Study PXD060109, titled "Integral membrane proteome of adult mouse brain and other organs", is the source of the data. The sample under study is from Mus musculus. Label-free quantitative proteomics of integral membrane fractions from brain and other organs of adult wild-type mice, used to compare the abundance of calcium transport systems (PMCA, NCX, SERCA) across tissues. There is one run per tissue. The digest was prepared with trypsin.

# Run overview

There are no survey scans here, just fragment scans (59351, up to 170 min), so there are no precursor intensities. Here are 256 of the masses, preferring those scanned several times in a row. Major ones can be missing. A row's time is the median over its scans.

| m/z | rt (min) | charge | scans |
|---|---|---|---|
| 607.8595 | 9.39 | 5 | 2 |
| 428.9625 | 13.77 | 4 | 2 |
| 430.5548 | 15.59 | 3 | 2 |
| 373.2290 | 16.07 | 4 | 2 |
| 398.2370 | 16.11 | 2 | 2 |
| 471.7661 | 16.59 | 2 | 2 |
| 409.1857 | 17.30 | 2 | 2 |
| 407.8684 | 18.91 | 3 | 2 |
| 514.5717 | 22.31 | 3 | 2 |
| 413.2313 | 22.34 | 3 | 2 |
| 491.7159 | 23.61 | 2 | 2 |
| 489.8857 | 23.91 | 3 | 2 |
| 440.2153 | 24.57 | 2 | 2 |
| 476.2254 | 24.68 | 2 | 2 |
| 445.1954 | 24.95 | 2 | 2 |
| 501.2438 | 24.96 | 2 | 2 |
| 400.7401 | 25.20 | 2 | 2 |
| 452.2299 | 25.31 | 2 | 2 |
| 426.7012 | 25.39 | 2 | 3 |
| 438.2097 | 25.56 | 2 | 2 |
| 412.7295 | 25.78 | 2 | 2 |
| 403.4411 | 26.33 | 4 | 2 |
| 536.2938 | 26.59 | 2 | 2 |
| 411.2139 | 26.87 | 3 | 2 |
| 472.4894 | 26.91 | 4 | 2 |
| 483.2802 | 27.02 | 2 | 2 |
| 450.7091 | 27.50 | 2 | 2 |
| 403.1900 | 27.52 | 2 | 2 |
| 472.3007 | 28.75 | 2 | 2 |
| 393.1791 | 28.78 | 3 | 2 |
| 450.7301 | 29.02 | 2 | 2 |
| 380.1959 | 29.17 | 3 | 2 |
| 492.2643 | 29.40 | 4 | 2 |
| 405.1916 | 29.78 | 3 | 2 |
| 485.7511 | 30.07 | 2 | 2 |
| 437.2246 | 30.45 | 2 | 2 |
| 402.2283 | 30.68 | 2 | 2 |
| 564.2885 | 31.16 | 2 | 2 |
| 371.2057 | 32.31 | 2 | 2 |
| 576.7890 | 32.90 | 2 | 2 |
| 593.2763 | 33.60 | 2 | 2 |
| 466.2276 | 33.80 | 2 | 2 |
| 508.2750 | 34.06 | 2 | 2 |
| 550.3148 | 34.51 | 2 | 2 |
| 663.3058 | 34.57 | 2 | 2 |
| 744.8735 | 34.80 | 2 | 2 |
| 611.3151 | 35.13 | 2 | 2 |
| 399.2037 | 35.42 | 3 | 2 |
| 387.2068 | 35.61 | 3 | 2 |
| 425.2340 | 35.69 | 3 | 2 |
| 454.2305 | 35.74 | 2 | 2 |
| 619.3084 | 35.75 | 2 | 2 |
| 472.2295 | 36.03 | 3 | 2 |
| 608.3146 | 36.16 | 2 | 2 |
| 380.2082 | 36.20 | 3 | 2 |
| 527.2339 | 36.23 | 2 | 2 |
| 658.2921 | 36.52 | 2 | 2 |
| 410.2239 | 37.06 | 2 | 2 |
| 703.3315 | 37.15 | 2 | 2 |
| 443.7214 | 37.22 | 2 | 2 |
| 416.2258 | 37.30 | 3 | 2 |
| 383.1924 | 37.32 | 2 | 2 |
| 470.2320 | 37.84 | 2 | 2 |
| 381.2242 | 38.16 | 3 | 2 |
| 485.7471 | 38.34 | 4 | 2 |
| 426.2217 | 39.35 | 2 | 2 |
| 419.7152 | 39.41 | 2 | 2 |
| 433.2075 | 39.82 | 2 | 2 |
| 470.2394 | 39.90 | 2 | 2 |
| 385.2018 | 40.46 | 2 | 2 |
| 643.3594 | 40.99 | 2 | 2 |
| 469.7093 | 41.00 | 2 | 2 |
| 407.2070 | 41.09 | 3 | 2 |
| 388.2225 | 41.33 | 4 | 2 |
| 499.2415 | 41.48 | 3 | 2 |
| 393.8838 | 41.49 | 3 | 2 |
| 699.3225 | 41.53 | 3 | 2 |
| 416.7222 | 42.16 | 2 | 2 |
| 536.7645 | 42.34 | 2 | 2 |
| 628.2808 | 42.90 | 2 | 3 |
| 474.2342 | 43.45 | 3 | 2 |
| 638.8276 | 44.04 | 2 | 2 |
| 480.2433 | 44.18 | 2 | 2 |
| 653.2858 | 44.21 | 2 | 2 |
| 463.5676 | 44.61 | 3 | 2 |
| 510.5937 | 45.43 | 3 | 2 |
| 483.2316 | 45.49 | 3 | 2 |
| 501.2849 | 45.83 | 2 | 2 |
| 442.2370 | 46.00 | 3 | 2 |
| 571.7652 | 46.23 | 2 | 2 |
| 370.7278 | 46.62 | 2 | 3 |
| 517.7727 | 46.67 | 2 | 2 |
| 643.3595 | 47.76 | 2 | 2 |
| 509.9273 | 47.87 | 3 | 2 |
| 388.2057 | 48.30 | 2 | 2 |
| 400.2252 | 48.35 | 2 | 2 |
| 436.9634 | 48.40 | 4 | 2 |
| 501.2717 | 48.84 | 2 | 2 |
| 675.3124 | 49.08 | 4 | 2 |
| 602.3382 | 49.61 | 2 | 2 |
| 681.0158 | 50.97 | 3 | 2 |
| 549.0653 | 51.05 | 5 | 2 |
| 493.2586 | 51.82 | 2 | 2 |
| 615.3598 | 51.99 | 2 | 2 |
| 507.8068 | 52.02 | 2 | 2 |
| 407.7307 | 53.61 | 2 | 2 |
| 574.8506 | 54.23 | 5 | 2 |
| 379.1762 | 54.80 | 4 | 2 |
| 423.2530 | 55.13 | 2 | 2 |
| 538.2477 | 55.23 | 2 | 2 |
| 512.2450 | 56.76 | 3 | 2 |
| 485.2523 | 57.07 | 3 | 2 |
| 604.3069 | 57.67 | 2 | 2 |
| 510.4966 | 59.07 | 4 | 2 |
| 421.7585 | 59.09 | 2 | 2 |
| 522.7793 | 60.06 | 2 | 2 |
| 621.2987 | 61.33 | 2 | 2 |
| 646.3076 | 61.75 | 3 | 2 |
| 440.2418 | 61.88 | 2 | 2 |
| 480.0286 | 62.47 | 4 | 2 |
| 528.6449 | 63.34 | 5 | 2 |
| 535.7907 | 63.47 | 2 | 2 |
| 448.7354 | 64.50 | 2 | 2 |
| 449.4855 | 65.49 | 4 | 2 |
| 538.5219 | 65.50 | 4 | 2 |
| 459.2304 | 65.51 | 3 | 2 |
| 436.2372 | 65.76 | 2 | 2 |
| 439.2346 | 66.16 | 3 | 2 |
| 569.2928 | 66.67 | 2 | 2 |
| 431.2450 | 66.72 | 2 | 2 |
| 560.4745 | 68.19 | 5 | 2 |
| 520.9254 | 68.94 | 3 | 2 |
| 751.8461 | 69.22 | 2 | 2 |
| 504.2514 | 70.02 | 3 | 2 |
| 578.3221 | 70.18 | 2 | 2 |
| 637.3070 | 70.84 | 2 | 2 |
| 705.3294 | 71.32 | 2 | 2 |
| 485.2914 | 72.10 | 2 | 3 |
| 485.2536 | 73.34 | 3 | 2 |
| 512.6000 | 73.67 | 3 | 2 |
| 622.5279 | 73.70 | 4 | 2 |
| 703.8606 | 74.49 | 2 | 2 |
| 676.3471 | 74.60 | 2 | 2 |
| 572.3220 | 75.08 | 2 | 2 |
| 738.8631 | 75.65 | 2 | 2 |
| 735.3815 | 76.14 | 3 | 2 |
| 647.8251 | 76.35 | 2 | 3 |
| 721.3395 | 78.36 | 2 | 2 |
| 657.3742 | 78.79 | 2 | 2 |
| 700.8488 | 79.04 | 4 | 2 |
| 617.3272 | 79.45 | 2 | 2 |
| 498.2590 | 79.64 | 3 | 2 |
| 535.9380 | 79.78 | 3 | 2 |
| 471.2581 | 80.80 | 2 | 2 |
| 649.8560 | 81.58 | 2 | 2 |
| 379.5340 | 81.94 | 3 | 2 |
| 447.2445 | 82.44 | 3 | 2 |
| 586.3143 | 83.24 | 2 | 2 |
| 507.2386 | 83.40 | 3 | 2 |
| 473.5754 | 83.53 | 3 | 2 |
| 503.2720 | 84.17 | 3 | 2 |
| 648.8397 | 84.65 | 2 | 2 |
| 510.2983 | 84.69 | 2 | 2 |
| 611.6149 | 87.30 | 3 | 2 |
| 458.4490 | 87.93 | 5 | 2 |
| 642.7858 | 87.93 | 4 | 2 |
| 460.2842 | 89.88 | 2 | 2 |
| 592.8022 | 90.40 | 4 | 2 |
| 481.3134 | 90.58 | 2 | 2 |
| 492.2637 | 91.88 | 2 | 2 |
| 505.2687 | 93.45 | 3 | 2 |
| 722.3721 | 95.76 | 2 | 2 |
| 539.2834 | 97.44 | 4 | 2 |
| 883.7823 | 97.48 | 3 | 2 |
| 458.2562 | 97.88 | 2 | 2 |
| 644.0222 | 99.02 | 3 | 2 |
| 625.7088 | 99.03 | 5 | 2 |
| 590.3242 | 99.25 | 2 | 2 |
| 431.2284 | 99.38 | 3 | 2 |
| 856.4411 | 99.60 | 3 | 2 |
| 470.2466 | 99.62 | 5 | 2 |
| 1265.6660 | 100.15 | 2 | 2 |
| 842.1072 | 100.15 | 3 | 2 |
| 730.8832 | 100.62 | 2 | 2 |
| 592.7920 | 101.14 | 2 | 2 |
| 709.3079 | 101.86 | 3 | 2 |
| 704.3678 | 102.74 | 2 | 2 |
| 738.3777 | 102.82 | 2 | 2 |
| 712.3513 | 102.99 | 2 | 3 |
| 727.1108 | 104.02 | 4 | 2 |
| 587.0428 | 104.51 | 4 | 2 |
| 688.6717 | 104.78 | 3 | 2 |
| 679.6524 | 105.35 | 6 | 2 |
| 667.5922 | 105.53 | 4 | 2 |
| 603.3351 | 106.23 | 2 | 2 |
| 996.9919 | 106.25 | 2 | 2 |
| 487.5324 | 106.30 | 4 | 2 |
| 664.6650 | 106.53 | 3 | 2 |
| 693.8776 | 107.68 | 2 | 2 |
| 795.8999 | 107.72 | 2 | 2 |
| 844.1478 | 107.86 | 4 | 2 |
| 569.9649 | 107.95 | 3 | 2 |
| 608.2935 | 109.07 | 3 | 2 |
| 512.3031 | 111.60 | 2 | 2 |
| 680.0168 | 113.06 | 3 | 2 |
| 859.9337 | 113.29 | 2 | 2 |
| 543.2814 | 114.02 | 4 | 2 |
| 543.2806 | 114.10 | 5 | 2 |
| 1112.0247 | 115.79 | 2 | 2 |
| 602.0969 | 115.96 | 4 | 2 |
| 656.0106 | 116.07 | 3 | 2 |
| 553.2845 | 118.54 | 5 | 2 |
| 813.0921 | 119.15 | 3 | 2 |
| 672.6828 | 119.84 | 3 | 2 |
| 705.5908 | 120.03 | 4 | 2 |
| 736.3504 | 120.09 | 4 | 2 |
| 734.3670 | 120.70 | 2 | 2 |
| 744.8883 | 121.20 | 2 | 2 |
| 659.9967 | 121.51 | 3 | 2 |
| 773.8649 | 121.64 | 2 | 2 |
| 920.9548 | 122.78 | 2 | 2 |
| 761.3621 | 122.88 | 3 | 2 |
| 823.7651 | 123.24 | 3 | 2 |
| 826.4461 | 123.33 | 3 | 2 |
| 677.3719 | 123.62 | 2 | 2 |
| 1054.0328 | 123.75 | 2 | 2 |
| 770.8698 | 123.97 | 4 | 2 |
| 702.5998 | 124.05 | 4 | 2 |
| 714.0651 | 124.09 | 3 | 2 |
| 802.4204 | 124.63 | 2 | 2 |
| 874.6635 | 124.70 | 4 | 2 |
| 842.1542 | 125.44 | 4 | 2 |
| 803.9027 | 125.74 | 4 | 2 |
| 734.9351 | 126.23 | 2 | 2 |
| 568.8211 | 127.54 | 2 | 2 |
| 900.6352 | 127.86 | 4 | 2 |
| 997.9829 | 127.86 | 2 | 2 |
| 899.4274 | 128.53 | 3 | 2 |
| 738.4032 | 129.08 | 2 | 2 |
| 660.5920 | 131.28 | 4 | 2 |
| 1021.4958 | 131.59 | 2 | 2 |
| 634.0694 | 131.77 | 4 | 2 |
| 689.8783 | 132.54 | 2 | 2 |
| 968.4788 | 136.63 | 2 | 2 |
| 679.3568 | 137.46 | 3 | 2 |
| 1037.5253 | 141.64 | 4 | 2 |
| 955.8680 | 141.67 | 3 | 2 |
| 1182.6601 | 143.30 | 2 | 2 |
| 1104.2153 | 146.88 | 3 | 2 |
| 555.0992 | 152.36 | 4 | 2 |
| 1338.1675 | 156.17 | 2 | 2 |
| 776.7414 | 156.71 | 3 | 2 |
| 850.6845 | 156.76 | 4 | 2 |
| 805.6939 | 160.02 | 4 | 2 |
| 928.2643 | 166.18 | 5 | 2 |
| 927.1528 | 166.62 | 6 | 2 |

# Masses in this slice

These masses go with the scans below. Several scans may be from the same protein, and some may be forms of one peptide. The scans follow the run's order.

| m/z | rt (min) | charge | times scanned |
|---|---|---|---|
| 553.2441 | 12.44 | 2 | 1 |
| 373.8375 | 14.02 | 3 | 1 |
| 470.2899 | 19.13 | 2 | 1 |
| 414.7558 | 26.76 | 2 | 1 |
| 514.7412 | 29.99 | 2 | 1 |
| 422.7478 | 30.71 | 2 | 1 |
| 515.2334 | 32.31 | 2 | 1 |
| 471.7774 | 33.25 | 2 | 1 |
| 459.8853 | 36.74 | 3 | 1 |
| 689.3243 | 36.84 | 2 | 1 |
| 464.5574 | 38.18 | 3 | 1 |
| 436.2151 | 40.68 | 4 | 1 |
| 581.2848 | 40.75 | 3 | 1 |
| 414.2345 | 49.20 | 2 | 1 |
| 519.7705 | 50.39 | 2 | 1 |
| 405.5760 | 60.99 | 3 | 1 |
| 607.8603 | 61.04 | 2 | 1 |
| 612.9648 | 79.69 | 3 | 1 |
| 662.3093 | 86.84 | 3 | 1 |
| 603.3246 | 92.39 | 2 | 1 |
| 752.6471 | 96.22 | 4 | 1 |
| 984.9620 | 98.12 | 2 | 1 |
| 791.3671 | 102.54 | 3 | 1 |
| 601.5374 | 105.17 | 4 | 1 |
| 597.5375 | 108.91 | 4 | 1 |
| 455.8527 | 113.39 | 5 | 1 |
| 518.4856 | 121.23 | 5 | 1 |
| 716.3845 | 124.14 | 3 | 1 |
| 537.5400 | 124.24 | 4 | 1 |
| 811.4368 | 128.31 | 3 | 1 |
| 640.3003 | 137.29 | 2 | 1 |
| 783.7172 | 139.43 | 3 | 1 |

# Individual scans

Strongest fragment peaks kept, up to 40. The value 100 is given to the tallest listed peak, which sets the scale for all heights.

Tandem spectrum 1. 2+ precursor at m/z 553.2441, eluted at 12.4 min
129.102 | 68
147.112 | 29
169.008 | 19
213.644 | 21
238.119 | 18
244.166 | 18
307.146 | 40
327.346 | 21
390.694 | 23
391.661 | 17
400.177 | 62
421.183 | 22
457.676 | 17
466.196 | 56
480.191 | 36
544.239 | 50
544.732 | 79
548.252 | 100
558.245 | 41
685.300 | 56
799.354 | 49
Proposed sequence: FREDHNC[Carbamidomethyl]K
Assignment confidence: 65%
Peak annotations:
| m/z | ion |
|---|---|
| 129.102 | y_1-H2O |
| 147.112 | y_1 |
| 307.146 | y_2 |
| 391.661 | b_6-NH3^2 |
| 400.177 | b_6^2 |
| 421.183 | y_3 |
| 480.191 | b_7^2 |
| 544.239 | precursor-H2O^2 |
| 544.732 | precursor-NH3^2 |
| 548.252 | b_4 |
| 558.245 | y_4 |
| 685.300 | b_5 |
| 799.354 | b_6 |

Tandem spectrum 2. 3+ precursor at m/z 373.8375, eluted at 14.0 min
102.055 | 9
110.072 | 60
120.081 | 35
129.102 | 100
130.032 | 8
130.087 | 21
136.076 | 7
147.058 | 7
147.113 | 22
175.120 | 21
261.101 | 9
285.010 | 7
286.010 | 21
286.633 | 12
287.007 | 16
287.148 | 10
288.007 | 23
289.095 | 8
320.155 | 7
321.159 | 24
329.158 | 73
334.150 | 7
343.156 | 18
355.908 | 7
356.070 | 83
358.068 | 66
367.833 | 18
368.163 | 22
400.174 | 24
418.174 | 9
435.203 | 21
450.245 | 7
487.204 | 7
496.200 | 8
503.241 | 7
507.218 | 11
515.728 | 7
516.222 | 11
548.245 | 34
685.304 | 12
Proposed sequence: FREDHNC[Propionamide]K
Assignment confidence: 90%
Peak annotations:
| m/z | ion |
|---|---|
| 102.055 | immonium E |
| 110.072 | immonium H |
| 120.081 | immonium F |
| 129.102 | y_1-H2O |
| 130.087 | y_1-NH3 |
| 147.113 | y_1 |
| 261.101 | int(NC[Propionamide]-CO) |
| 286.633 | y_4^2 |
| 287.148 | b_2-NH3 |
| 289.095 | int(NC[Propionamide]) |
| 321.159 | y_2 |
| 334.150 | b_5-H2O^2 |
| 343.156 | b_5^2 |
| 367.833 | precursor-H2O^3 |
| 368.163 | precursor-NH3^3 |
| 400.174 | b_6^2 |
| 418.174 | y_3-NH3 |
| 435.203 | y_3 |
| 487.204 | b_7^2 |
| 548.245 | b_4 |
| 685.304 | b_5 |

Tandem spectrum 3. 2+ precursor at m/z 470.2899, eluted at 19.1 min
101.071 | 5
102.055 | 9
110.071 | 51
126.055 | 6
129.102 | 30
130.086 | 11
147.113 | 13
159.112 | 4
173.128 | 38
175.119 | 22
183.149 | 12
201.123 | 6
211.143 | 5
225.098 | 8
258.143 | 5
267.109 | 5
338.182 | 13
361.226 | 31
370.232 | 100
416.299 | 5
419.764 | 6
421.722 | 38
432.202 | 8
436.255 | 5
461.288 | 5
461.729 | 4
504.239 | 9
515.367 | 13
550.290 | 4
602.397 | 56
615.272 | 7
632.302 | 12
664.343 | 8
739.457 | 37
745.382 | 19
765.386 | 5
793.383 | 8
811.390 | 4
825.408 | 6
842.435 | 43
Proposed sequence: TVHSVIKR
Assignment confidence: 99%
Peak annotations:
| m/z | ion |
|---|---|
| 110.071 | immonium H |
| 173.128 | a_2 |
| 175.119 | y_1 |
| 201.123 | b_2 |
| 225.098 | int(HS) |
| 338.182 | b_3 |
| 361.226 | y_6-H2O^2 |
| 370.232 | y_6^2 |
| 416.299 | y_3 |
| 419.764 | y_7^2 |
| 461.288 | precursor-H2O^2 |
| 515.367 | y_4 |
| 602.397 | y_5 |
| 739.457 | y_6 |

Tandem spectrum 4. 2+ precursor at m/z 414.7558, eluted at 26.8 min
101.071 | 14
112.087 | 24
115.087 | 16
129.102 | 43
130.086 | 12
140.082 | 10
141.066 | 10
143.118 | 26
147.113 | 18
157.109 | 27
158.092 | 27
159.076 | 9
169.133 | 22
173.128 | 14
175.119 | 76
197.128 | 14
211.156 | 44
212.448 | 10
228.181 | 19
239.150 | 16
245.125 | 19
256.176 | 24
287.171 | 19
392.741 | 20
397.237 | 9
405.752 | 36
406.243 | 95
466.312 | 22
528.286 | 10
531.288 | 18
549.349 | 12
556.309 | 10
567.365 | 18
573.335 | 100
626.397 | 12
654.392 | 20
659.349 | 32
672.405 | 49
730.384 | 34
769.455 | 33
Proposed sequence: RVPLTSR
Assignment confidence: 99%
Peak annotations:
| m/z | ion |
|---|---|
| 112.087 | immonium R-NH3 |
| 157.109 | y_1-H2O |
| 158.092 | y_1-NH3 |
| 169.133 | int(VP-CO) |
| 175.119 | y_1 |
| 197.128 | int(VP) |
| 228.181 | a_2 |
| 239.150 | b_2-NH3 |
| 245.125 | y_2-NH3 |
| 256.176 | b_2 |
| 287.171 | y_5^2 |
| 405.752 | precursor-H2O^2 |
| 406.243 | precursor-NH3^2 |
| 466.312 | b_4 |
| 549.349 | b_5-H2O |
| 556.309 | y_5-NH3 |
| 567.365 | b_5 |
| 573.335 | y_5 |
| 626.397 | a_6 |
| 654.392 | b_6 |
| 672.405 | y_6 |

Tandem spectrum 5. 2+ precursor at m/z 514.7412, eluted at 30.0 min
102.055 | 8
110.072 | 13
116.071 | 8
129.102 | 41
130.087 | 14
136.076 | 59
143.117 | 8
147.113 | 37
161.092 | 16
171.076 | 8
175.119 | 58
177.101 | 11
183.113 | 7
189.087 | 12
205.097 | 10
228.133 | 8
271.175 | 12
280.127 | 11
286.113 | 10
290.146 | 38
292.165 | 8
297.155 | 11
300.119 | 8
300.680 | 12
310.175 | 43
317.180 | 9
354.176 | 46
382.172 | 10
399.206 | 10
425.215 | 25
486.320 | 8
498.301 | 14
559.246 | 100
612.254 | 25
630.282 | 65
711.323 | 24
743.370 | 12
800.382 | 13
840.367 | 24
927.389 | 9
Proposed sequence: GGNGLAPGDDR
Assignment confidence: 99%
Peak annotations:
| m/z | ion |
|---|---|
| 175.119 | y_1 |
| 280.127 | y_5^2 |
| 286.113 | b_4 |
| 290.146 | y_2 |
| 382.172 | b_5-NH3 |
| 399.206 | b_5 |
| 559.246 | y_5 |
| 630.282 | y_6 |
| 743.370 | y_7 |
| 800.382 | y_8 |

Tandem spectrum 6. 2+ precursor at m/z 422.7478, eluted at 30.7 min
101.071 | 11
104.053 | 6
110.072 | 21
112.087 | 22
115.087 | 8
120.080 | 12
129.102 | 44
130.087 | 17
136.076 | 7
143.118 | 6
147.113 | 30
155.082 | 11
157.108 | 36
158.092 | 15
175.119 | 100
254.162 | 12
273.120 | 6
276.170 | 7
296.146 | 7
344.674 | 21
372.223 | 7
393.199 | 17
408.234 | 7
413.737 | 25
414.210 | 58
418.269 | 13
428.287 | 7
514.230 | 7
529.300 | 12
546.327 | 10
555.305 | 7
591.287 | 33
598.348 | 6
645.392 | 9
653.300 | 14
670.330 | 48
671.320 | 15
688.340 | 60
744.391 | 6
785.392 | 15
Proposed sequence: QAVQASIK
Assignment confidence: 99%
Peak annotations:
| m/z | ion |
|---|---|
| 101.071 | a_1 |
| 129.102 | y_1-H2O |
| 130.087 | y_1-NH3 |
| 147.113 | y_1 |
| 413.737 | precursor-H2O^2 |
| 418.269 | y_4 |
| 529.300 | y_5-NH3 |
| 546.327 | y_5 |
| 645.392 | y_6 |
Likely also present: RPPGFDR, 2+, precursor 422.72. Ions: y_1 175.119, b_2 254.162, b_4 408.234, b_5 555.305, y_5 591.287, b_6 670.330, y_6 688.340

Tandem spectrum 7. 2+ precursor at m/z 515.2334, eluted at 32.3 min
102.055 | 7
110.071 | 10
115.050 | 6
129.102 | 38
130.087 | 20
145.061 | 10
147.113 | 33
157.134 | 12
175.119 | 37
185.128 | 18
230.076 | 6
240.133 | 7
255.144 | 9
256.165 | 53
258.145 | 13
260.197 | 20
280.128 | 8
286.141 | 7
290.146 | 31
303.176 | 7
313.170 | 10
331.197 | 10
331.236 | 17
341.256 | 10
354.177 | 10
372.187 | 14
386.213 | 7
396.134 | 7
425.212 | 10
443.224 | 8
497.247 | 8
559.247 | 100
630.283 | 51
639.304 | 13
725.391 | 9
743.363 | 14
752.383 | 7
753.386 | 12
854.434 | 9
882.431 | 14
Compared with scan 5, the neutral mass is about 0.98 Da heavier. Shared peaks include scan 5's y_1, y_2, y_5, y_5^2, y_6 and y_7.
Proposed sequence: GGN[Deamidated]GLAPGDDR
Assignment confidence: 98%
Peak annotations:
| m/z | ion |
|---|---|
| 115.050 | b_2 |
| 175.119 | y_1 |
| 230.076 | b_3 |
| 280.128 | y_5^2 |
| 286.141 | int(N[Deamidated]GL) |
| 290.146 | y_2 |
| 372.187 | y_7^2 |
| 559.247 | y_5 |
| 630.283 | y_6 |
| 743.363 | y_7 |

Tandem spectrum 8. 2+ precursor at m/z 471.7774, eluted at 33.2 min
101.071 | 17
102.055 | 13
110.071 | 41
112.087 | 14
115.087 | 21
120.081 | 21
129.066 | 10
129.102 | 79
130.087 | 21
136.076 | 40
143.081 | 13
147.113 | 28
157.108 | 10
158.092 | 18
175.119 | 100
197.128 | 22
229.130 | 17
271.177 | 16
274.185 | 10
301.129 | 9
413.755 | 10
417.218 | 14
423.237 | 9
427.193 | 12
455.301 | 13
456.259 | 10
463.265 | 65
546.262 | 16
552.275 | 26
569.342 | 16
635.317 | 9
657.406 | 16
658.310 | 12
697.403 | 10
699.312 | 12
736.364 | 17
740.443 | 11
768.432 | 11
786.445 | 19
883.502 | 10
Proposed sequence: REGLIQAR
Assignment confidence: 99%
Peak annotations:
| m/z | ion |
|---|---|
| 101.071 | immonium Q |
| 102.055 | immonium E |
| 112.087 | immonium R-NH3 |
| 157.108 | y_1-H2O |
| 158.092 | y_1-NH3 |
| 175.119 | y_1 |
| 229.130 | y_2-NH3 |
| 456.259 | b_4 |
| 463.265 | precursor-NH3^2 |
| 569.342 | b_5 |
| 657.406 | y_6 |
| 697.403 | b_6 |
| 740.443 | a_7 |
| 768.432 | b_7 |
| 786.445 | y_7 |

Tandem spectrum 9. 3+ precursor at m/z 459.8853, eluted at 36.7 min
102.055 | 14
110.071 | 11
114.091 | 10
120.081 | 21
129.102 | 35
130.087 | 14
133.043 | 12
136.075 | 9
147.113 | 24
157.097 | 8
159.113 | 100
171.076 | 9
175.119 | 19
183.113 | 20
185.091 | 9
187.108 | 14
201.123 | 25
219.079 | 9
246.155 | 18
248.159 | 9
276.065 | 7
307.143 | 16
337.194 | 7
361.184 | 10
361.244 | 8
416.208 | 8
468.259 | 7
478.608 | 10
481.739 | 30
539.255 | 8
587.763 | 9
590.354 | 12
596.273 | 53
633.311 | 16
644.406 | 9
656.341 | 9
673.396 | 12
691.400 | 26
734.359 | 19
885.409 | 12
Proposed sequence: SVNDLRQEEC[Carbamidomethyl]K
Assignment confidence: 99%
Peak annotations:
| m/z | ion |
|---|---|
| 102.055 | immonium E |
| 129.102 | y_1-H2O |
| 130.087 | y_1-NH3 |
| 133.043 | immonium C(cam) |
| 147.113 | y_1 |
| 159.113 | a_2 |
| 187.108 | b_2 |
| 307.143 | y_2 |
| 481.739 | y_7^2 |
| 539.255 | y_8^2 |
| 587.763 | y_9-NH3^2 |
| 596.273 | y_9^2 |

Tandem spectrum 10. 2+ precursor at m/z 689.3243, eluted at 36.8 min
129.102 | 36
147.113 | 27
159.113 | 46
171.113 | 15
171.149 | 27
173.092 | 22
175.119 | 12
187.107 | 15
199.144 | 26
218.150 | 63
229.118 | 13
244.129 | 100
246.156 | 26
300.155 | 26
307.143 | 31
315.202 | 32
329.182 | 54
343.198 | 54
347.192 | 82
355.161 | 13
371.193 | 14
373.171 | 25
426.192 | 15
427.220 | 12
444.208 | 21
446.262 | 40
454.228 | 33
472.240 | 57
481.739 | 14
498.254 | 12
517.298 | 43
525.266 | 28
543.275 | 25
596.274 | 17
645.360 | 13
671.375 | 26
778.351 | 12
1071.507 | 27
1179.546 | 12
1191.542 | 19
Same neutral mass as scan 9, in a different charge state and at about the same time. Shared peaks include that scan's b_2, y_1, y_2, y_7^2 and y_9^2.
Proposed sequence: SVNDLRQEEC[Carbamidomethyl]K
Assignment confidence: 90%
Peak annotations:
| m/z | ion |
|---|---|
| 129.102 | y_1-H2O |
| 147.113 | y_1 |
| 159.113 | a_2 |
| 187.107 | b_2 |
| 307.143 | y_2 |
| 481.739 | y_7^2 |
| 596.274 | y_9^2 |
| 1071.507 | b_9 |
| 1191.542 | y_9 |

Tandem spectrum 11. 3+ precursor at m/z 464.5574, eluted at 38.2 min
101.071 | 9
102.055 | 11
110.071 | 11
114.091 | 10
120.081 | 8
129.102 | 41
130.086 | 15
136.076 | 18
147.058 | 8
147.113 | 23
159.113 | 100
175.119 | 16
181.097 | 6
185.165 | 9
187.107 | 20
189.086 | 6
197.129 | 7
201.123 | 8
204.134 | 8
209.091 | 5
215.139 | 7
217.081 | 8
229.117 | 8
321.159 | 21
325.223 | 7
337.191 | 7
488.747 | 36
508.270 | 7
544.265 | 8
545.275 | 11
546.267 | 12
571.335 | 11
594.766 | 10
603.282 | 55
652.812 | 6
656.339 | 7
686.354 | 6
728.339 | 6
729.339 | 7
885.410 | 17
Compared with scan 9, this peptide measures about 14.02 Da heavier. The peaks in common include that scan's b_2 and y_1. Shifted by that mass, divided by the ion's charge: that scan's y_2 to 321.159, y_7^2 to 488.747, y_9^2 to 603.282.
Proposed sequence: SVNDLRQEEC[Propionamide]K
Assignment confidence: 90%
Peak annotations:
| m/z | ion |
|---|---|
| 101.071 | immonium Q |
| 102.055 | immonium E |
| 129.102 | y_1-H2O |
| 130.086 | y_1-NH3 |
| 147.113 | y_1 |
| 159.113 | a_2 |
| 187.107 | b_2 |
| 201.123 | int(DL-CO) |
| 229.117 | int(DL) |
| 321.159 | y_2 |
| 488.747 | y_7^2 |
| 594.766 | y_9-NH3^2 |
| 603.282 | y_9^2 |
| 652.812 | y_10^2 |

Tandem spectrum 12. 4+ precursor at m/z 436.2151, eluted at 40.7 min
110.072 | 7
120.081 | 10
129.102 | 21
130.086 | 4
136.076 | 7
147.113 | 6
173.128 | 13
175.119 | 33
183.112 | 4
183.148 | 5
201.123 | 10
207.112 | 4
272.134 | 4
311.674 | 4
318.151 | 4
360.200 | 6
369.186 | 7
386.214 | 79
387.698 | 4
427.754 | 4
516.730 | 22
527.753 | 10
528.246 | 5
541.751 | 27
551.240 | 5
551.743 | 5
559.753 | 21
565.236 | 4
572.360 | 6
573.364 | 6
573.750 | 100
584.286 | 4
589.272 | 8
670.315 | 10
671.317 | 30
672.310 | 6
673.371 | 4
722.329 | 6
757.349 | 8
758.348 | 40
Proposed sequence: M[Oxidation]REDRDVNNPLPNR
Assignment confidence: 90%
Peak annotations:
| m/z | ion |
|---|---|
| 175.119 | y_1 |
| 272.134 | y_2-NH3 |
| 369.186 | y_3-NH3 |
| 386.214 | y_3 |
| 516.730 | b_8^2 |
| 565.236 | b_9-NH3^2 |
| 573.750 | b_9^2 |
| 670.315 | b_11-NH3^2 |

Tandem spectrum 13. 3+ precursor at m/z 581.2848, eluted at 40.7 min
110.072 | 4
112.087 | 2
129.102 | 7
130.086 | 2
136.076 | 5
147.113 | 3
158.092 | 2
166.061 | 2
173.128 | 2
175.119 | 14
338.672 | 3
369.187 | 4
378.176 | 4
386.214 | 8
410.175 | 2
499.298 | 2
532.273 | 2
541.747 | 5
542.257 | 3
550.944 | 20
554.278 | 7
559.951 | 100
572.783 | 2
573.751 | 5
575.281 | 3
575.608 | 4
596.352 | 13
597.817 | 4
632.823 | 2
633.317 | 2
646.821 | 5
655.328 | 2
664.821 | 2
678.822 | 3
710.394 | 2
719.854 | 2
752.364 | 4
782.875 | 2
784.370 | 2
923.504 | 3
Same neutral mass as scan 12, in a different charge state and at about the same time. Recurring here: that scan's b_9^2, y_1 and y_3.
Proposed sequence: M[Oxidation]REDRDVNNPLPNR
Assignment confidence: 99%
Peak annotations:
| m/z | ion |
|---|---|
| 112.087 | immonium R-NH3 |
| 158.092 | y_1-NH3 |
| 175.119 | y_1 |
| 369.187 | y_3-NH3 |
| 386.214 | y_3 |
| 410.175 | b_6^2 |
| 499.298 | y_4 |
| 532.273 | y_13^3 |
| 559.951 | precursor-CH4SO^3 |
| 573.751 | b_9^2 |
| 575.281 | precursor-H2O^3 |
| 575.608 | precursor-NH3^3 |
| 596.352 | y_5 |
| 597.817 | y_10^2 |
| 646.821 | y_11-NH3^2 |
| 655.328 | y_11^2 |
| 678.822 | b_11^2 |
| 710.394 | y_6 |
| 719.854 | y_12^2 |
| 784.370 | b_13^2 |
| 923.504 | y_8 |

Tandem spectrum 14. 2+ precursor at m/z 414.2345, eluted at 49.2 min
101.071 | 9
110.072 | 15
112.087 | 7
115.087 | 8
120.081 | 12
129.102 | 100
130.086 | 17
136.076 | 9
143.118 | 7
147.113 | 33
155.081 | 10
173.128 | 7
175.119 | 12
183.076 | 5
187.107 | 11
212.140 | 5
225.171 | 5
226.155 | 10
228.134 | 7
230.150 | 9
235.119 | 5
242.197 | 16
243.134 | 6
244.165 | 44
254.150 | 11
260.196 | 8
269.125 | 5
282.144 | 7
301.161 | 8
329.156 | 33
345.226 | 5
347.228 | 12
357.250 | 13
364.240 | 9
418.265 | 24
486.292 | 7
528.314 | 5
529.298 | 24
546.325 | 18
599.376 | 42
Against scan 6, this peptide measures about 17.03 Da lighter. Shared peaks include scan 6's y_1, y_4 and y_5.
Proposed sequence: [Gln->pyro-Glu]-QAVQASIK
Assignment confidence: 99%
Peak annotations:
| m/z | ion |
|---|---|
| 101.071 | immonium Q |
| 129.102 | y_1-H2O |
| 130.086 | y_1-NH3 |
| 147.113 | y_1 |
| 155.081 | a_2 |
| 183.076 | b_2 |
| 254.150 | a_3 |
| 260.196 | y_2 |
| 282.144 | b_3 |
| 347.228 | y_3 |
| 418.265 | y_4 |
| 528.314 | y_5-H2O |
| 529.298 | y_5-NH3 |
| 546.325 | y_5 |

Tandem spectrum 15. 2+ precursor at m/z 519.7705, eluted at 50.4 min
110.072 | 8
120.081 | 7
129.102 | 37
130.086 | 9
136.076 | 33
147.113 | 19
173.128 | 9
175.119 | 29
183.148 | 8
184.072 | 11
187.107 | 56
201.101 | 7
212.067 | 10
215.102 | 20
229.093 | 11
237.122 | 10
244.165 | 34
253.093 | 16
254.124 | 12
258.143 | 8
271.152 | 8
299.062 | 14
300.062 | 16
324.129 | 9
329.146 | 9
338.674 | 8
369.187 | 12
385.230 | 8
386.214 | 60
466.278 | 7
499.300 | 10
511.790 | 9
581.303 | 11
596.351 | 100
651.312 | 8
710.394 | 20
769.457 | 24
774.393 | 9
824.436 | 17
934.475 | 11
Against scan 13, the neutral mass is about 703.31 Da lighter. The peaks in common include that scan's y_1, y_3, y_4, y_5 and y_6.
Proposed sequence: DVNNPLPNR
Assignment confidence: 99%
Peak annotations:
| m/z | ion |
|---|---|
| 175.119 | y_1 |
| 187.107 | a_2 |
| 215.102 | b_2 |
| 229.093 | int(NN) |
| 271.152 | y_2-H2O |
| 329.146 | b_3 |
| 369.187 | y_3-NH3 |
| 386.214 | y_3 |
| 499.300 | y_4 |
| 596.351 | y_5 |
| 710.394 | y_6 |
| 824.436 | y_7 |

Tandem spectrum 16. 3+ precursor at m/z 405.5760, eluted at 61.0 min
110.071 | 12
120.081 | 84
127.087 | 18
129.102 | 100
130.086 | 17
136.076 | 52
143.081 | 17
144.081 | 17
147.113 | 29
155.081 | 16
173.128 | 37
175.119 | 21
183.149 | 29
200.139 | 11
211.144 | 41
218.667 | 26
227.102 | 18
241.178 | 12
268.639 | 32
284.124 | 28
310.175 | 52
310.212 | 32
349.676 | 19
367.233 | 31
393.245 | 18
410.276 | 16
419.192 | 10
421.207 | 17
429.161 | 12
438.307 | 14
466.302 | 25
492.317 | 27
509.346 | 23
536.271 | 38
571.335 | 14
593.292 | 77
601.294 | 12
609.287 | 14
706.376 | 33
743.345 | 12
Proposed sequence: AKPLVLGPEYK
Assignment confidence: 99%
Peak annotations:
| m/z | ion |
|---|---|
| 129.102 | y_1-H2O |
| 130.086 | y_1-NH3 |
| 136.076 | immonium Y |
| 147.113 | y_1 |
| 200.139 | b_2 |
| 268.639 | y_4^2 |
| 284.124 | int(GPE) |
| 310.175 | y_2 |
| 310.212 | int(PLV) |
| 367.233 | int(VLGP) |
| 393.245 | b_4-NH3 |
| 410.276 | b_4 |
| 421.207 | y_3-H2O |
| 438.307 | int(KPLV) |
| 492.317 | b_5-NH3 |
| 509.346 | b_5 |
| 536.271 | y_4 |
| 593.292 | y_5 |
| 706.376 | y_6 |

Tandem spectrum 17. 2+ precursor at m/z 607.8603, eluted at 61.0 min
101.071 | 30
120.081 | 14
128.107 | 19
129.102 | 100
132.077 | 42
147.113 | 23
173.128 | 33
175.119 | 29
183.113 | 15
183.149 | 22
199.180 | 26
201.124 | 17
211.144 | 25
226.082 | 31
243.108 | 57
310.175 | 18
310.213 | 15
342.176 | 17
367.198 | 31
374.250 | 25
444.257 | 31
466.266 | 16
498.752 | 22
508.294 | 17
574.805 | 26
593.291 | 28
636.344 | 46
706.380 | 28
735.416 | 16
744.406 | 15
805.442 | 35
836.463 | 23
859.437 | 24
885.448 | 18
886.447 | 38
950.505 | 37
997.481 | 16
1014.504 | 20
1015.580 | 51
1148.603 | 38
Same neutral mass as scan 16, in a different charge state and at about the same time. The peaks in common include scan 16's y_1, y_2, y_5 and y_6.
Proposed sequence: AKPLVLGPEYK
Assignment confidence: 99%
Peak annotations:
| m/z | ion |
|---|---|
| 129.102 | y_1-H2O |
| 147.113 | y_1 |
| 183.113 | b_2-NH3 |
| 310.175 | y_2 |
| 508.294 | y_9^2 |
| 593.291 | y_5 |
| 706.380 | y_6 |
| 805.442 | y_7 |
| 1015.580 | y_9 |
Likely also present: NQVAM[Oxidation]NPTNTVFDAKR, 3+, precursor 607.97. Ions: y_1 175.119, b_2 243.108, b_3 342.176, y_3 374.250, y_5 636.344, y_6 735.416, y_7 836.463, y_8 950.505, y_10 1148.603

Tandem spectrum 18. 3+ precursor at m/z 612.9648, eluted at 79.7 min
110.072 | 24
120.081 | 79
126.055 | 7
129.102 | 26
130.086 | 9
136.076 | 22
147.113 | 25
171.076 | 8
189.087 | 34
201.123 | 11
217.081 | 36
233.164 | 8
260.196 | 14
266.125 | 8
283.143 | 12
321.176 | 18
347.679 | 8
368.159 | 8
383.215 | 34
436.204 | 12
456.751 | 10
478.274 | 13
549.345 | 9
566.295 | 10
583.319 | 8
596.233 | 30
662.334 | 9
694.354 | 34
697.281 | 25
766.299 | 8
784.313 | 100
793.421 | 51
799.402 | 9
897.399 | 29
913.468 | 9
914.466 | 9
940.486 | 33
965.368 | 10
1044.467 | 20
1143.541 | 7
Proposed sequence: SEVLHQVFISTC[Carbamidomethyl]DSSK
Assignment confidence: 99%
Peak annotations:
| m/z | ion |
|---|---|
| 110.072 | immonium H |
| 120.081 | immonium F |
| 129.102 | y_1-H2O |
| 130.086 | y_1-NH3 |
| 147.113 | y_1 |
| 189.087 | a_2 |
| 201.123 | int(IS) |
| 217.081 | b_2 |
| 266.125 | int(HQ) |
| 321.176 | y_3 |
| 347.679 | b_6^2 |
| 436.204 | y_4 |
| 478.274 | int(VLHQ) |
| 566.295 | b_5 |
| 596.233 | y_5 |
| 694.354 | b_6 |
| 697.281 | y_6 |
| 766.299 | y_7-H2O |
| 784.313 | y_7 |
| 793.421 | b_7 |
| 897.399 | y_8 |
| 940.486 | b_8 |
| 1044.467 | y_9 |
| 1143.541 | y_10 |

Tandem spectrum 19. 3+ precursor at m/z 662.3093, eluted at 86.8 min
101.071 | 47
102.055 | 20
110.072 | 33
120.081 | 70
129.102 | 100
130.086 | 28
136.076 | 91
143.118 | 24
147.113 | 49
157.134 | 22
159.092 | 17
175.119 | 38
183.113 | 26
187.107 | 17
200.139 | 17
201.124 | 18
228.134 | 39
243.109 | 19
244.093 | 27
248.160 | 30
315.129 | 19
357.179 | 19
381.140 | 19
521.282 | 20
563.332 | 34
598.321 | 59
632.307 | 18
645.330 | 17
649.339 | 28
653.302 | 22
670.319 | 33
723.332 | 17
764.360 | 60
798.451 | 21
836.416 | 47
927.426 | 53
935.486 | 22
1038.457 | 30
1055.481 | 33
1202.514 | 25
Proposed sequence: INEANQLM[Oxidation]QYDQC[Carbamidomethyl]LTK
Assignment confidence: 99%
Peak annotations:
| m/z | ion |
|---|---|
| 101.071 | immonium Q |
| 102.055 | immonium E |
| 129.102 | y_1-H2O |
| 130.086 | y_1-NH3 |
| 136.076 | immonium Y |
| 147.113 | y_1 |
| 200.139 | a_2 |
| 228.134 | b_2 |
| 243.109 | int(NQ) |
| 244.093 | int(NE) |
| 248.160 | y_2 |
| 315.129 | int(NEA) |
| 357.179 | b_3 |
| 521.282 | y_4 |
| 632.307 | y_5-NH3 |
| 649.339 | y_5 |
| 670.319 | b_6 |
| 764.360 | y_6 |
| 927.426 | y_7 |
| 1038.457 | y_8-NH3 |
| 1055.481 | y_8 |
| 1202.514 | y_9 |

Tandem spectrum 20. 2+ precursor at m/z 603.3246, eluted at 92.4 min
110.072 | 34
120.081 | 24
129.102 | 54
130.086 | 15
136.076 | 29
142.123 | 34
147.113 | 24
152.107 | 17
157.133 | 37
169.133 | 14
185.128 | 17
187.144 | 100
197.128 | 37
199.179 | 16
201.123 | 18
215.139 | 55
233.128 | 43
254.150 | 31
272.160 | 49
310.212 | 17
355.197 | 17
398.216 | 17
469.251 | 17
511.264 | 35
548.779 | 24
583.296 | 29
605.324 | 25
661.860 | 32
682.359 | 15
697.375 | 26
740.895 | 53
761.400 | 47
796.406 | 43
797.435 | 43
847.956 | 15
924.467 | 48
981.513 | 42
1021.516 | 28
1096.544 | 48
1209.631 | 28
Proposed sequence: ALPYGDISELK
Assignment confidence: 90%
Peak annotations:
| m/z | ion |
|---|---|
| 129.102 | y_1-H2O |
| 130.086 | y_1-NH3 |
| 136.076 | immonium Y |
| 147.113 | y_1 |
| 157.133 | a_2 |
| 185.128 | b_2 |
| 511.264 | y_9^2 |
| 761.400 | y_7 |
| 924.467 | y_8 |
| 1021.516 | y_9 |

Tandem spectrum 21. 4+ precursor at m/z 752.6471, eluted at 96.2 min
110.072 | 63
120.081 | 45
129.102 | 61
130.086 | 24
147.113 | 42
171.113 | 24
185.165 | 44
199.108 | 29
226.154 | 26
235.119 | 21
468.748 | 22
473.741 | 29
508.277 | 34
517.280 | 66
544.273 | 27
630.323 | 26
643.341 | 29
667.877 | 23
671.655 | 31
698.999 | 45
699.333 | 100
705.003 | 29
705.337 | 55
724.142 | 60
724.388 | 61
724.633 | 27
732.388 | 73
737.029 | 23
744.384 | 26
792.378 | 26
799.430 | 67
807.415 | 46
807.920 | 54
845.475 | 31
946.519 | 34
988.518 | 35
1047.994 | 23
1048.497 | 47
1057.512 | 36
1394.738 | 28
Proposed sequence: DPVLRPGVLGNFEPKEPEPHGVVGGPGEK
Assignment confidence: 90%
Peak annotations:
| m/z | ion |
|---|---|
| 110.072 | immonium H |
| 120.081 | immonium F |
| 129.102 | y_1-H2O |
| 130.086 | y_1-NH3 |
| 147.113 | y_1 |
| 468.748 | y_10^2 |
| 517.280 | y_11^2 |
| 544.273 | y_6 |
| 630.323 | y_13^2 |
| 643.341 | y_7 |
| 799.430 | y_9 |
| 807.415 | y_16^2 |
| 807.920 | y_16^2 isotope |
| 1394.738 | b_13 |

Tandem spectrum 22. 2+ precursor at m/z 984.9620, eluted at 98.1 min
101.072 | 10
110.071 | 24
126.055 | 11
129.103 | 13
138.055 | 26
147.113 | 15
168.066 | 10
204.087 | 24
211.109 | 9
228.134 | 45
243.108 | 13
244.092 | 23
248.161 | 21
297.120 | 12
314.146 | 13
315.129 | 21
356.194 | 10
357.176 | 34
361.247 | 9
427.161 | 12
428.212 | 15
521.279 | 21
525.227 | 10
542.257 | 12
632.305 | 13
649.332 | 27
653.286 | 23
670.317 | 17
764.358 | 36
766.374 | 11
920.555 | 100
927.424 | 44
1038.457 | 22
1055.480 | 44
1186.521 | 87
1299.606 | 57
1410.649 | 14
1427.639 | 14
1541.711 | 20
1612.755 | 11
Compared with scan 19, this peptide measures about 16.00 Da lighter. The peaks in common include scan 19's b_6, y_1, y_2, y_4, y_5, y_6, y_7 and y_8. Shifted by that mass: that scan's y_9 to 1186.521.
Proposed sequence: INEANQLMQYDQC[Carbamidomethyl]LTK
Assignment confidence: 99%
Peak annotations:
| m/z | ion |
|---|---|
| 101.072 | immonium Q |
| 129.103 | y_1-H2O |
| 147.113 | y_1 |
| 211.109 | b_2-NH3 |
| 228.134 | b_2 |
| 243.108 | int(NQ) |
| 244.092 | int(NE) |
| 248.161 | y_2 |
| 297.120 | int(NEA-H2O) |
| 314.146 | int(ANQ) |
| 315.129 | int(NEA) |
| 356.194 | int(NQL) |
| 357.176 | b_3 |
| 361.247 | y_3 |
| 428.212 | b_4 |
| 521.279 | y_4 |
| 525.227 | b_5-NH3 |
| 542.257 | b_5 |
| 632.305 | y_5-NH3 |
| 649.332 | y_5 |
| 653.286 | b_6-NH3 |
| 670.317 | b_6 |
| 764.358 | y_6 |
| 766.374 | b_7-NH3 |
| 927.424 | y_7 |
| 1038.457 | y_8-NH3 |
| 1055.480 | y_8 |
| 1186.521 | y_9 |
| 1299.606 | y_10 |
| 1410.649 | y_11-NH3 |
| 1541.711 | y_12 |
| 1612.755 | y_13 |

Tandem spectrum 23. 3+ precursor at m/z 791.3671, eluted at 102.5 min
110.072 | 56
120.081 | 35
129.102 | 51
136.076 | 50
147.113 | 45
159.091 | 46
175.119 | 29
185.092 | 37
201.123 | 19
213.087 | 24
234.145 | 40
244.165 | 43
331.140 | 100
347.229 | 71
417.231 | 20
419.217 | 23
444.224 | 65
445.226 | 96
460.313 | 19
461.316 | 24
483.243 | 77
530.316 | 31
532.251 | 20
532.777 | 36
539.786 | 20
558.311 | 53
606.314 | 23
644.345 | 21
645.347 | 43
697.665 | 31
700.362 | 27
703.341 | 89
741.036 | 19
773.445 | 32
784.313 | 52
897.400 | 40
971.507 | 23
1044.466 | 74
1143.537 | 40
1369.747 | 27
Proposed sequence: C[Trioxidation]LDRSEVLHQVFISTC[Carbamidomethyl]DSSK
Assignment confidence: 35%
Peak annotations:
| m/z | ion |
|---|---|
| 110.072 | immonium H |
| 120.081 | immonium F |
| 129.102 | y_1-H2O |
| 147.113 | y_1 |
| 234.145 | y_2 |
| 703.341 | y_18^3 |
| 741.036 | y_19^3 |
| 784.313 | y_7 |
| 897.400 | y_8 |
| 1044.466 | y_9 |
| 1143.537 | y_10 |

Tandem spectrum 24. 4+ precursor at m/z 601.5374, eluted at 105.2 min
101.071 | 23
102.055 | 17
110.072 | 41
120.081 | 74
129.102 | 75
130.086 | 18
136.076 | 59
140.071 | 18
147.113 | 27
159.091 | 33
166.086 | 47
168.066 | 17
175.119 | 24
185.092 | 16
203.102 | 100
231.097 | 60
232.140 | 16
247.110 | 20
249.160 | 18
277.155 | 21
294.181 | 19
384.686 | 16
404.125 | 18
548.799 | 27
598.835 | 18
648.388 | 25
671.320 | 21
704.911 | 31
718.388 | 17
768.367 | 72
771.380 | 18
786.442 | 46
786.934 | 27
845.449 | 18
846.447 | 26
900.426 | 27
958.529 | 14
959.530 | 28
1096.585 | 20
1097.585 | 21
Proposed sequence: VM[Oxidation]ITHC[Carbamidomethyl]NLNEFKEWQYFK
Assignment confidence: 90%
Peak annotations:
| m/z | ion |
|---|---|
| 101.071 | immonium Q |
| 102.055 | immonium E |
| 110.072 | immonium H |
| 120.081 | immonium F |
| 129.102 | y_1-H2O |
| 130.086 | y_1-NH3 |
| 136.076 | immonium Y |
| 147.113 | y_1 |
| 159.091 | immonium W |
| 247.110 | b_2 |
| 277.155 | y_2-NH3 |
| 294.181 | y_2 |
| 771.380 | y_5 |
| 900.426 | y_6 |

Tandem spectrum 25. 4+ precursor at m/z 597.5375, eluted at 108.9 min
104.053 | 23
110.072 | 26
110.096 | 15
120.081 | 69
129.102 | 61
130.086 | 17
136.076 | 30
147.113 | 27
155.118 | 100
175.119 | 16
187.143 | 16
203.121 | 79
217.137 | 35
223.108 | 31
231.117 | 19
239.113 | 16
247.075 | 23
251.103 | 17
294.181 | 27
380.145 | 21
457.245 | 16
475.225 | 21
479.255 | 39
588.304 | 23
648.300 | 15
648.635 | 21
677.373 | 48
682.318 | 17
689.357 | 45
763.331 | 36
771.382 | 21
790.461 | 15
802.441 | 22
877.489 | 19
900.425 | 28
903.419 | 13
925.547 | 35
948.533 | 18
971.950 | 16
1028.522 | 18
Relative to scan 24, this peptide measures about 16.00 Da lighter. Shared peaks include that scan's y_1, y_2, y_5 and y_6. Shifted by that mass: scan 24's b_2 to 231.117.
Proposed sequence: VMITHC[Carbamidomethyl]NLNEFKEWQYFK
Assignment confidence: 99%
Peak annotations:
| m/z | ion |
|---|---|
| 104.053 | immonium M |
| 110.072 | immonium H |
| 120.081 | immonium F |
| 129.102 | y_1-H2O |
| 130.086 | y_1-NH3 |
| 136.076 | immonium Y |
| 147.113 | y_1 |
| 203.121 | a_2 |
| 231.117 | b_2 |
| 239.113 | int(TH) |
| 294.181 | y_2 |
| 457.245 | y_3 |
| 648.300 | y_14^3 |
| 648.635 | y_14^3 isotope |
| 771.382 | y_5 |
| 900.425 | y_6 |
| 903.419 | y_13^2 |
| 971.950 | y_14^2 |
| 1028.522 | y_7 |

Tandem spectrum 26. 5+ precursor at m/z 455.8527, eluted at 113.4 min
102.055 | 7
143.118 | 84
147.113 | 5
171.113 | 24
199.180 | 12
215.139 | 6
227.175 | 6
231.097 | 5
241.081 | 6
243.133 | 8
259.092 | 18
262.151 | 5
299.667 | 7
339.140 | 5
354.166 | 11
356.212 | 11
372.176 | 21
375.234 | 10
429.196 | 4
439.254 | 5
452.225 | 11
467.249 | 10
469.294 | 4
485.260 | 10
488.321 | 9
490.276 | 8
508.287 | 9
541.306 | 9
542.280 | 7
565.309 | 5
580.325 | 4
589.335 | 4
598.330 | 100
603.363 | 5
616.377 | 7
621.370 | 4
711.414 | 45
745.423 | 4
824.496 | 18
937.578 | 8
Proposed sequence: KYLAEIVLIDDFSNKEHLK
Assignment confidence: 45%
Alternatives: FLYIVNLDAPFEGHRKISR - 5%
Peak annotations (best match):
| m/z | ion |
|---|---|
| 102.055 | immonium E |
| 147.113 | y_1 |
| 508.287 | y_4-H2O |

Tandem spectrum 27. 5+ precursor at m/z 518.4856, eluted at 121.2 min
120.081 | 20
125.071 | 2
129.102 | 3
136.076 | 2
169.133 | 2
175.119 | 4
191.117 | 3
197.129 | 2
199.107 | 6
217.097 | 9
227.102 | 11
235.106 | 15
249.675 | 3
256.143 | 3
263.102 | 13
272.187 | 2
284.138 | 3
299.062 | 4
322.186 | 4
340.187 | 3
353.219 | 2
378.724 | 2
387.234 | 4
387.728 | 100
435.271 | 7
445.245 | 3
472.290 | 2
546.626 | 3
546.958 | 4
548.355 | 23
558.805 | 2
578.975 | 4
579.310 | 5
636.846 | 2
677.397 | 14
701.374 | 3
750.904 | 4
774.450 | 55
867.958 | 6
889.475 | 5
Proposed sequence: FKPVVPWPHVEGVEVDLESIRR
Assignment confidence: 90%
Peak annotations:
| m/z | ion |
|---|---|
| 120.081 | immonium F |
| 175.119 | y_1 |
| 378.724 | y_6-NH3^2 |
| 387.234 | y_6^2 |
| 472.290 | b_4 |
| 546.626 | y_14^3 |
| 546.958 | y_14^3 isotope |
| 558.805 | y_9^2 |
| 578.975 | y_15^3 |
| 579.310 | y_15^3 isotope |
| 636.846 | y_11^2 |
| 701.374 | y_12^2 |
| 750.904 | y_13^2 |
| 867.958 | y_15^2 |
Likely also present: FDPELLFR, 2+, precursor 518.78. Ions: b_2 263.102, y_2 322.186, y_3 435.271, y_4 548.355, y_5 677.397, y_6 774.450, y_7 889.475

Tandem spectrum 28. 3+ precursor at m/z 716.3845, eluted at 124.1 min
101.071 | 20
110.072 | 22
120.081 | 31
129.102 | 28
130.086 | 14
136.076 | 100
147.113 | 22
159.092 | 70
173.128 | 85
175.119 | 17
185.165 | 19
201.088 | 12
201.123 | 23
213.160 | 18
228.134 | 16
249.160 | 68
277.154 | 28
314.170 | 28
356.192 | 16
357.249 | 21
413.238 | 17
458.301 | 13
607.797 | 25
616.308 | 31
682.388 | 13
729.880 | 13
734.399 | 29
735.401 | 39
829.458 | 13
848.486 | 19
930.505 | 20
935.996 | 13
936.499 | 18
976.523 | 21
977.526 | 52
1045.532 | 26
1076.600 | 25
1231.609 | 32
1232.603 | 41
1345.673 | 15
Proposed sequence: YLAEIVLIDDFSNKEHLK
Assignment confidence: 90%
Peak annotations:
| m/z | ion |
|---|---|
| 110.072 | immonium H |
| 120.081 | immonium F |
| 129.102 | y_1-H2O |
| 130.086 | y_1-NH3 |
| 136.076 | immonium Y |
| 147.113 | y_1 |
| 249.160 | a_2 |
| 277.154 | b_2 |
| 314.170 | int(LAE) |
| 413.238 | int(AEIV) |
| 607.797 | y_10-H2O^2 |
| 729.880 | y_12^2 |
| 935.996 | y_16^2 |
| 936.499 | y_16^2 isotope |
| 1232.603 | y_10 |
| 1345.673 | y_11 |

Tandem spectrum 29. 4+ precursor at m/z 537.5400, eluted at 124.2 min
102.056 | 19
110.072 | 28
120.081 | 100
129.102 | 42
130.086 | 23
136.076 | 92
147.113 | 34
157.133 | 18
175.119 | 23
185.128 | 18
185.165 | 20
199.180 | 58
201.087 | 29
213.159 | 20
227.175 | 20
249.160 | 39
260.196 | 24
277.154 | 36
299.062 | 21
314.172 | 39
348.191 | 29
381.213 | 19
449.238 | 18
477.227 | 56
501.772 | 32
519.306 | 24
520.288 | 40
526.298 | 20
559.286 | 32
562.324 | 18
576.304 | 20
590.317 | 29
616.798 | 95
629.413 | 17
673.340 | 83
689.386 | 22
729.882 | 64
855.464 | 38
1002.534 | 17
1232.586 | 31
Same neutral mass as scan 28, at another charge and at about the same time. Recurring here: scan 28's b_2, y_1, y_10 and y_12^2.
Proposed sequence: YLAEIVLIDDFSNKEHLK
Assignment confidence: 99%
Peak annotations:
| m/z | ion |
|---|---|
| 102.056 | immonium E |
| 110.072 | immonium H |
| 120.081 | immonium F |
| 129.102 | y_1-H2O |
| 130.086 | y_1-NH3 |
| 136.076 | immonium Y |
| 147.113 | y_1 |
| 157.133 | int(LA-CO) |
| 185.128 | int(LA) |
| 185.165 | int(IV-CO) |
| 199.180 | int(LI-CO) |
| 201.087 | int(AE) |
| 213.159 | int(IV) |
| 227.175 | int(LI) |
| 249.160 | a_2 |
| 260.196 | y_2 |
| 277.154 | b_2 |
| 314.172 | int(LAE) |
| 348.191 | b_3 |
| 501.772 | y_8^2 |
| 526.298 | y_4 |
| 559.286 | y_9^2 |
| 562.324 | a_5 |
| 590.317 | b_5 |
| 616.798 | y_10^2 |
| 673.340 | y_11^2 |
| 689.386 | b_6 |
| 729.882 | y_12^2 |
| 855.464 | y_7 |
| 1002.534 | y_8 |
| 1232.586 | y_10 |

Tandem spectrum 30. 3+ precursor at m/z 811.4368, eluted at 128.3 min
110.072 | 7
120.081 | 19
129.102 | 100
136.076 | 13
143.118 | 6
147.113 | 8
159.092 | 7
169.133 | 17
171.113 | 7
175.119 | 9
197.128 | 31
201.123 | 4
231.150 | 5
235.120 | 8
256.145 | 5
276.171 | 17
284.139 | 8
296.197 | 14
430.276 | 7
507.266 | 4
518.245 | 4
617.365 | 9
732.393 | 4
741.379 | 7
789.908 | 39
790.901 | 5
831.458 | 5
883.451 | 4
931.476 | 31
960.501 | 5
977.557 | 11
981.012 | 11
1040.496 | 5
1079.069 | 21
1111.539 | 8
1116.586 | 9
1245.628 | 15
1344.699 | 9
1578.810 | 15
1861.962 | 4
Proposed sequence: FKPVVPWPHVEGVEVDLESIR
Assignment confidence: 99%
Peak annotations:
| m/z | ion |
|---|---|
| 110.072 | immonium H |
| 120.081 | immonium F |
| 159.092 | immonium W |
| 169.133 | int(PV-CO) |
| 175.119 | y_1 |
| 197.128 | int(PV) |
| 201.123 | int(SI) |
| 235.120 | int(PH) |
| 256.145 | int(PW-CO) |
| 276.171 | b_2 |
| 284.139 | int(PW) |
| 296.197 | int(PVV) |
| 617.365 | y_5 |
| 732.393 | y_6 |
| 741.379 | y_13^2 |
| 789.908 | y_14^2 |
| 831.458 | y_7 |
| 931.476 | y_16^2 |
| 960.501 | y_8 |
| 981.012 | y_17^2 |
| 1079.069 | y_19^2 |
| 1116.586 | y_10 |
| 1245.628 | y_11 |
| 1344.699 | y_12 |
| 1578.810 | y_14 |
| 1861.962 | y_16 |

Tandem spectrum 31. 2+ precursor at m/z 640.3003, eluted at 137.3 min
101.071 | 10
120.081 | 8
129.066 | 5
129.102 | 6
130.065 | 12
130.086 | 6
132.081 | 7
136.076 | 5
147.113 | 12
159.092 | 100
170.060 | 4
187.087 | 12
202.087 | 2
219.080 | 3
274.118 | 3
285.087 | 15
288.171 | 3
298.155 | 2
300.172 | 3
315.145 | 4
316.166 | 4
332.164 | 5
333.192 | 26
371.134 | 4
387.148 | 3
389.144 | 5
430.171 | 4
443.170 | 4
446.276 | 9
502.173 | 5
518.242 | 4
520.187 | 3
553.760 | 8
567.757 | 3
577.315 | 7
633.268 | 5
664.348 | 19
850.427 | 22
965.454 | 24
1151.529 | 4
Proposed sequence: GAWDWSMLWK
Assignment confidence: 99%
Peak annotations:
| m/z | ion |
|---|---|
| 101.071 | a_2 |
| 129.066 | b_2 |
| 129.102 | y_1-H2O |
| 130.086 | y_1-NH3 |
| 147.113 | y_1 |
| 159.092 | immonium W |
| 219.080 | int(SM) |
| 274.118 | int(WS) |
| 300.172 | int(LW) |
| 315.145 | b_3 |
| 316.166 | y_2-NH3 |
| 332.164 | int(SML) |
| 333.192 | y_2 |
| 371.134 | int(DWS-H2O) |
| 389.144 | int(DWS) |
| 430.171 | b_4 |
| 446.276 | y_3 |
| 518.242 | int(WSML) |
| 520.187 | int(DWSM) |
| 567.757 | y_8-NH3^2 |
| 577.315 | y_4 |
| 664.348 | y_5 |
| 850.427 | y_6 |
| 965.454 | y_7 |
| 1151.529 | y_8 |

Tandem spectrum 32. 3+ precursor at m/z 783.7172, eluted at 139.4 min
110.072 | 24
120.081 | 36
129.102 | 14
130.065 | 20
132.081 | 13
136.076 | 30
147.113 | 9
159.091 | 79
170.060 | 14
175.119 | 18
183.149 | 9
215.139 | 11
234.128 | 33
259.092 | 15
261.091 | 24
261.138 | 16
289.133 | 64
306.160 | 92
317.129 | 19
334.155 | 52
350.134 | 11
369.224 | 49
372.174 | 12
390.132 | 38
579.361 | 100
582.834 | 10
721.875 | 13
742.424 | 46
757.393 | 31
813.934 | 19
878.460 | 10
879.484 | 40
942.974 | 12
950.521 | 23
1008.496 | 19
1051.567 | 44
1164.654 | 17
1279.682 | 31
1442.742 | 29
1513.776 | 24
Proposed sequence: WFMEEIAYDITAHYPLPPR
Assignment confidence: 99%
Peak annotations:
| m/z | ion |
|---|---|
| 110.072 | immonium H |
| 120.081 | immonium F |
| 136.076 | immonium Y |
| 159.091 | immonium W |
| 175.119 | y_1 |
| 215.139 | int(IT) |
| 259.092 | int(EE) |
| 261.091 | int(ME) |
| 306.160 | a_2 |
| 334.155 | b_2 |
| 350.134 | int(AYD) |
| 369.224 | y_3 |
| 372.174 | int(EEI) |
| 390.132 | int(MEE) |
| 579.361 | y_5 |
| 582.834 | y_10^2 |
| 721.875 | y_12^2 |
| 742.424 | y_6 |
| 757.393 | y_13^2 |
| 813.934 | y_14^2 |
| 878.460 | y_15^2 |
| 879.484 | y_7 |
| 942.974 | y_16^2 |
| 950.521 | y_8 |
| 1008.496 | y_17^2 |
| 1051.567 | y_9 |
| 1164.654 | y_10 |
| 1279.682 | y_11 |
| 1442.742 | y_12 |
| 1513.776 | y_13 |

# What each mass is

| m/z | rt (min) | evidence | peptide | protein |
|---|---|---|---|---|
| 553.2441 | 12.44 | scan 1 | FREDHNC[Carbamidomethyl]K (uncertain) | Galnt7, if the peptide is right |
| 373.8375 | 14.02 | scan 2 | FREDHNC[Propionamide]K | Galnt7 |
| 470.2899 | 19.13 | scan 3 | TVHSVIKR | Galnt7 |
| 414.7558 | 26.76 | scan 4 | RVPLTSR | Galnt7 |
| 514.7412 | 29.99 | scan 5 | GGNGLAPGDDR | Galnt7 |
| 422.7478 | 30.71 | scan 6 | QAVQASIK | Galnt7 |
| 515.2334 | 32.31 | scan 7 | GGN[Deamidated]GLAPGDDR | Galnt7 |
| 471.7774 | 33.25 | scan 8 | REGLIQAR | Galnt7 |
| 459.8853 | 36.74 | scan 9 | SVNDLRQEEC[Carbamidomethyl]K | Galnt7 |
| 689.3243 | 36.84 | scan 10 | SVNDLRQEEC[Carbamidomethyl]K | Galnt7 |
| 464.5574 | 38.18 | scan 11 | SVNDLRQEEC[Propionamide]K | Galnt7 |
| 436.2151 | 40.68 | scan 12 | M[Oxidation]REDRDVNNPLPNR | Galnt7 |
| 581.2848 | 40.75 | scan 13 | M[Oxidation]REDRDVNNPLPNR | Galnt7 |
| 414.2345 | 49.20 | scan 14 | [Gln->pyro-Glu]-QAVQASIK | Galnt7 |
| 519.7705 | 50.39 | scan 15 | DVNNPLPNR | Galnt7 |
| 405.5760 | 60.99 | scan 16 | AKPLVLGPEYK | Galnt7 |
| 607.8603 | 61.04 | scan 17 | AKPLVLGPEYK | Galnt7 |
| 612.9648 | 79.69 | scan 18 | SEVLHQVFISTC[Carbamidomethyl]DSSK | Galnt7 |
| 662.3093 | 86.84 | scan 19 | INEANQLM[Oxidation]QYDQC[Carbamidomethyl]LTK | Galnt7 |
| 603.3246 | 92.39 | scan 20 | ALPYGDISELK | Galnt7 |
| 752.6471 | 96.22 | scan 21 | DPVLRPGVLGNFEPKEPEPHGVVGGPGEK | Galnt7 |
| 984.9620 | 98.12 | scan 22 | INEANQLMQYDQC[Carbamidomethyl]LTK | Galnt7 |
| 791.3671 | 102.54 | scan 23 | C[Trioxidation]LDRSEVLHQVFISTC[Carbamidomethyl]DSSK (only a guess) | Galnt7, if the peptide is right |
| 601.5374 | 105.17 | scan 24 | VM[Oxidation]ITHC[Carbamidomethyl]NLNEFKEWQYFK | Galnt7 |
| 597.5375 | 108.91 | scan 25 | VMITHC[Carbamidomethyl]NLNEFKEWQYFK | Galnt7 |
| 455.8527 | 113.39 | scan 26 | KYLAEIVLIDDFSNKEHLK (only a guess) | Galnt7, if the peptide is right |
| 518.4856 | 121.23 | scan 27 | FKPVVPWPHVEGVEVDLESIRR | Galnt7 |
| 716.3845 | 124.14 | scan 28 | YLAEIVLIDDFSNKEHLK | Galnt7 |
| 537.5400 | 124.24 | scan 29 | YLAEIVLIDDFSNKEHLK | Galnt7 |
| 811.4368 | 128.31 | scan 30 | FKPVVPWPHVEGVEVDLESIR | Galnt7 |
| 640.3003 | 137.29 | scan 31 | GAWDWSMLWK | Galnt7 |
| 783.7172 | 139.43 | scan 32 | WFMEEIAYDITAHYPLPPR | Galnt7 |

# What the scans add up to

- Scans 2, 3, 4, 5, 6, 7, 8, 9, 10, 11, 12, 13, 14, 15, 16, 17, 18, 19, 20, 21, 22, 24, 25, 27, 28, 29, 30, 31 and 32: 20 peptides of N-acetylgalactosaminyltransferase 7 (Galnt7, Q80VA0). These scans cover residues 41-87, 124-171, 188-198, 226-233, 238-255, 277-284, 354-370, 489-499, 501-508, 512-530, 573-588, 595-612 and 629-644 of its 657 residues. Scans 1, 23 and 26 may belong here too.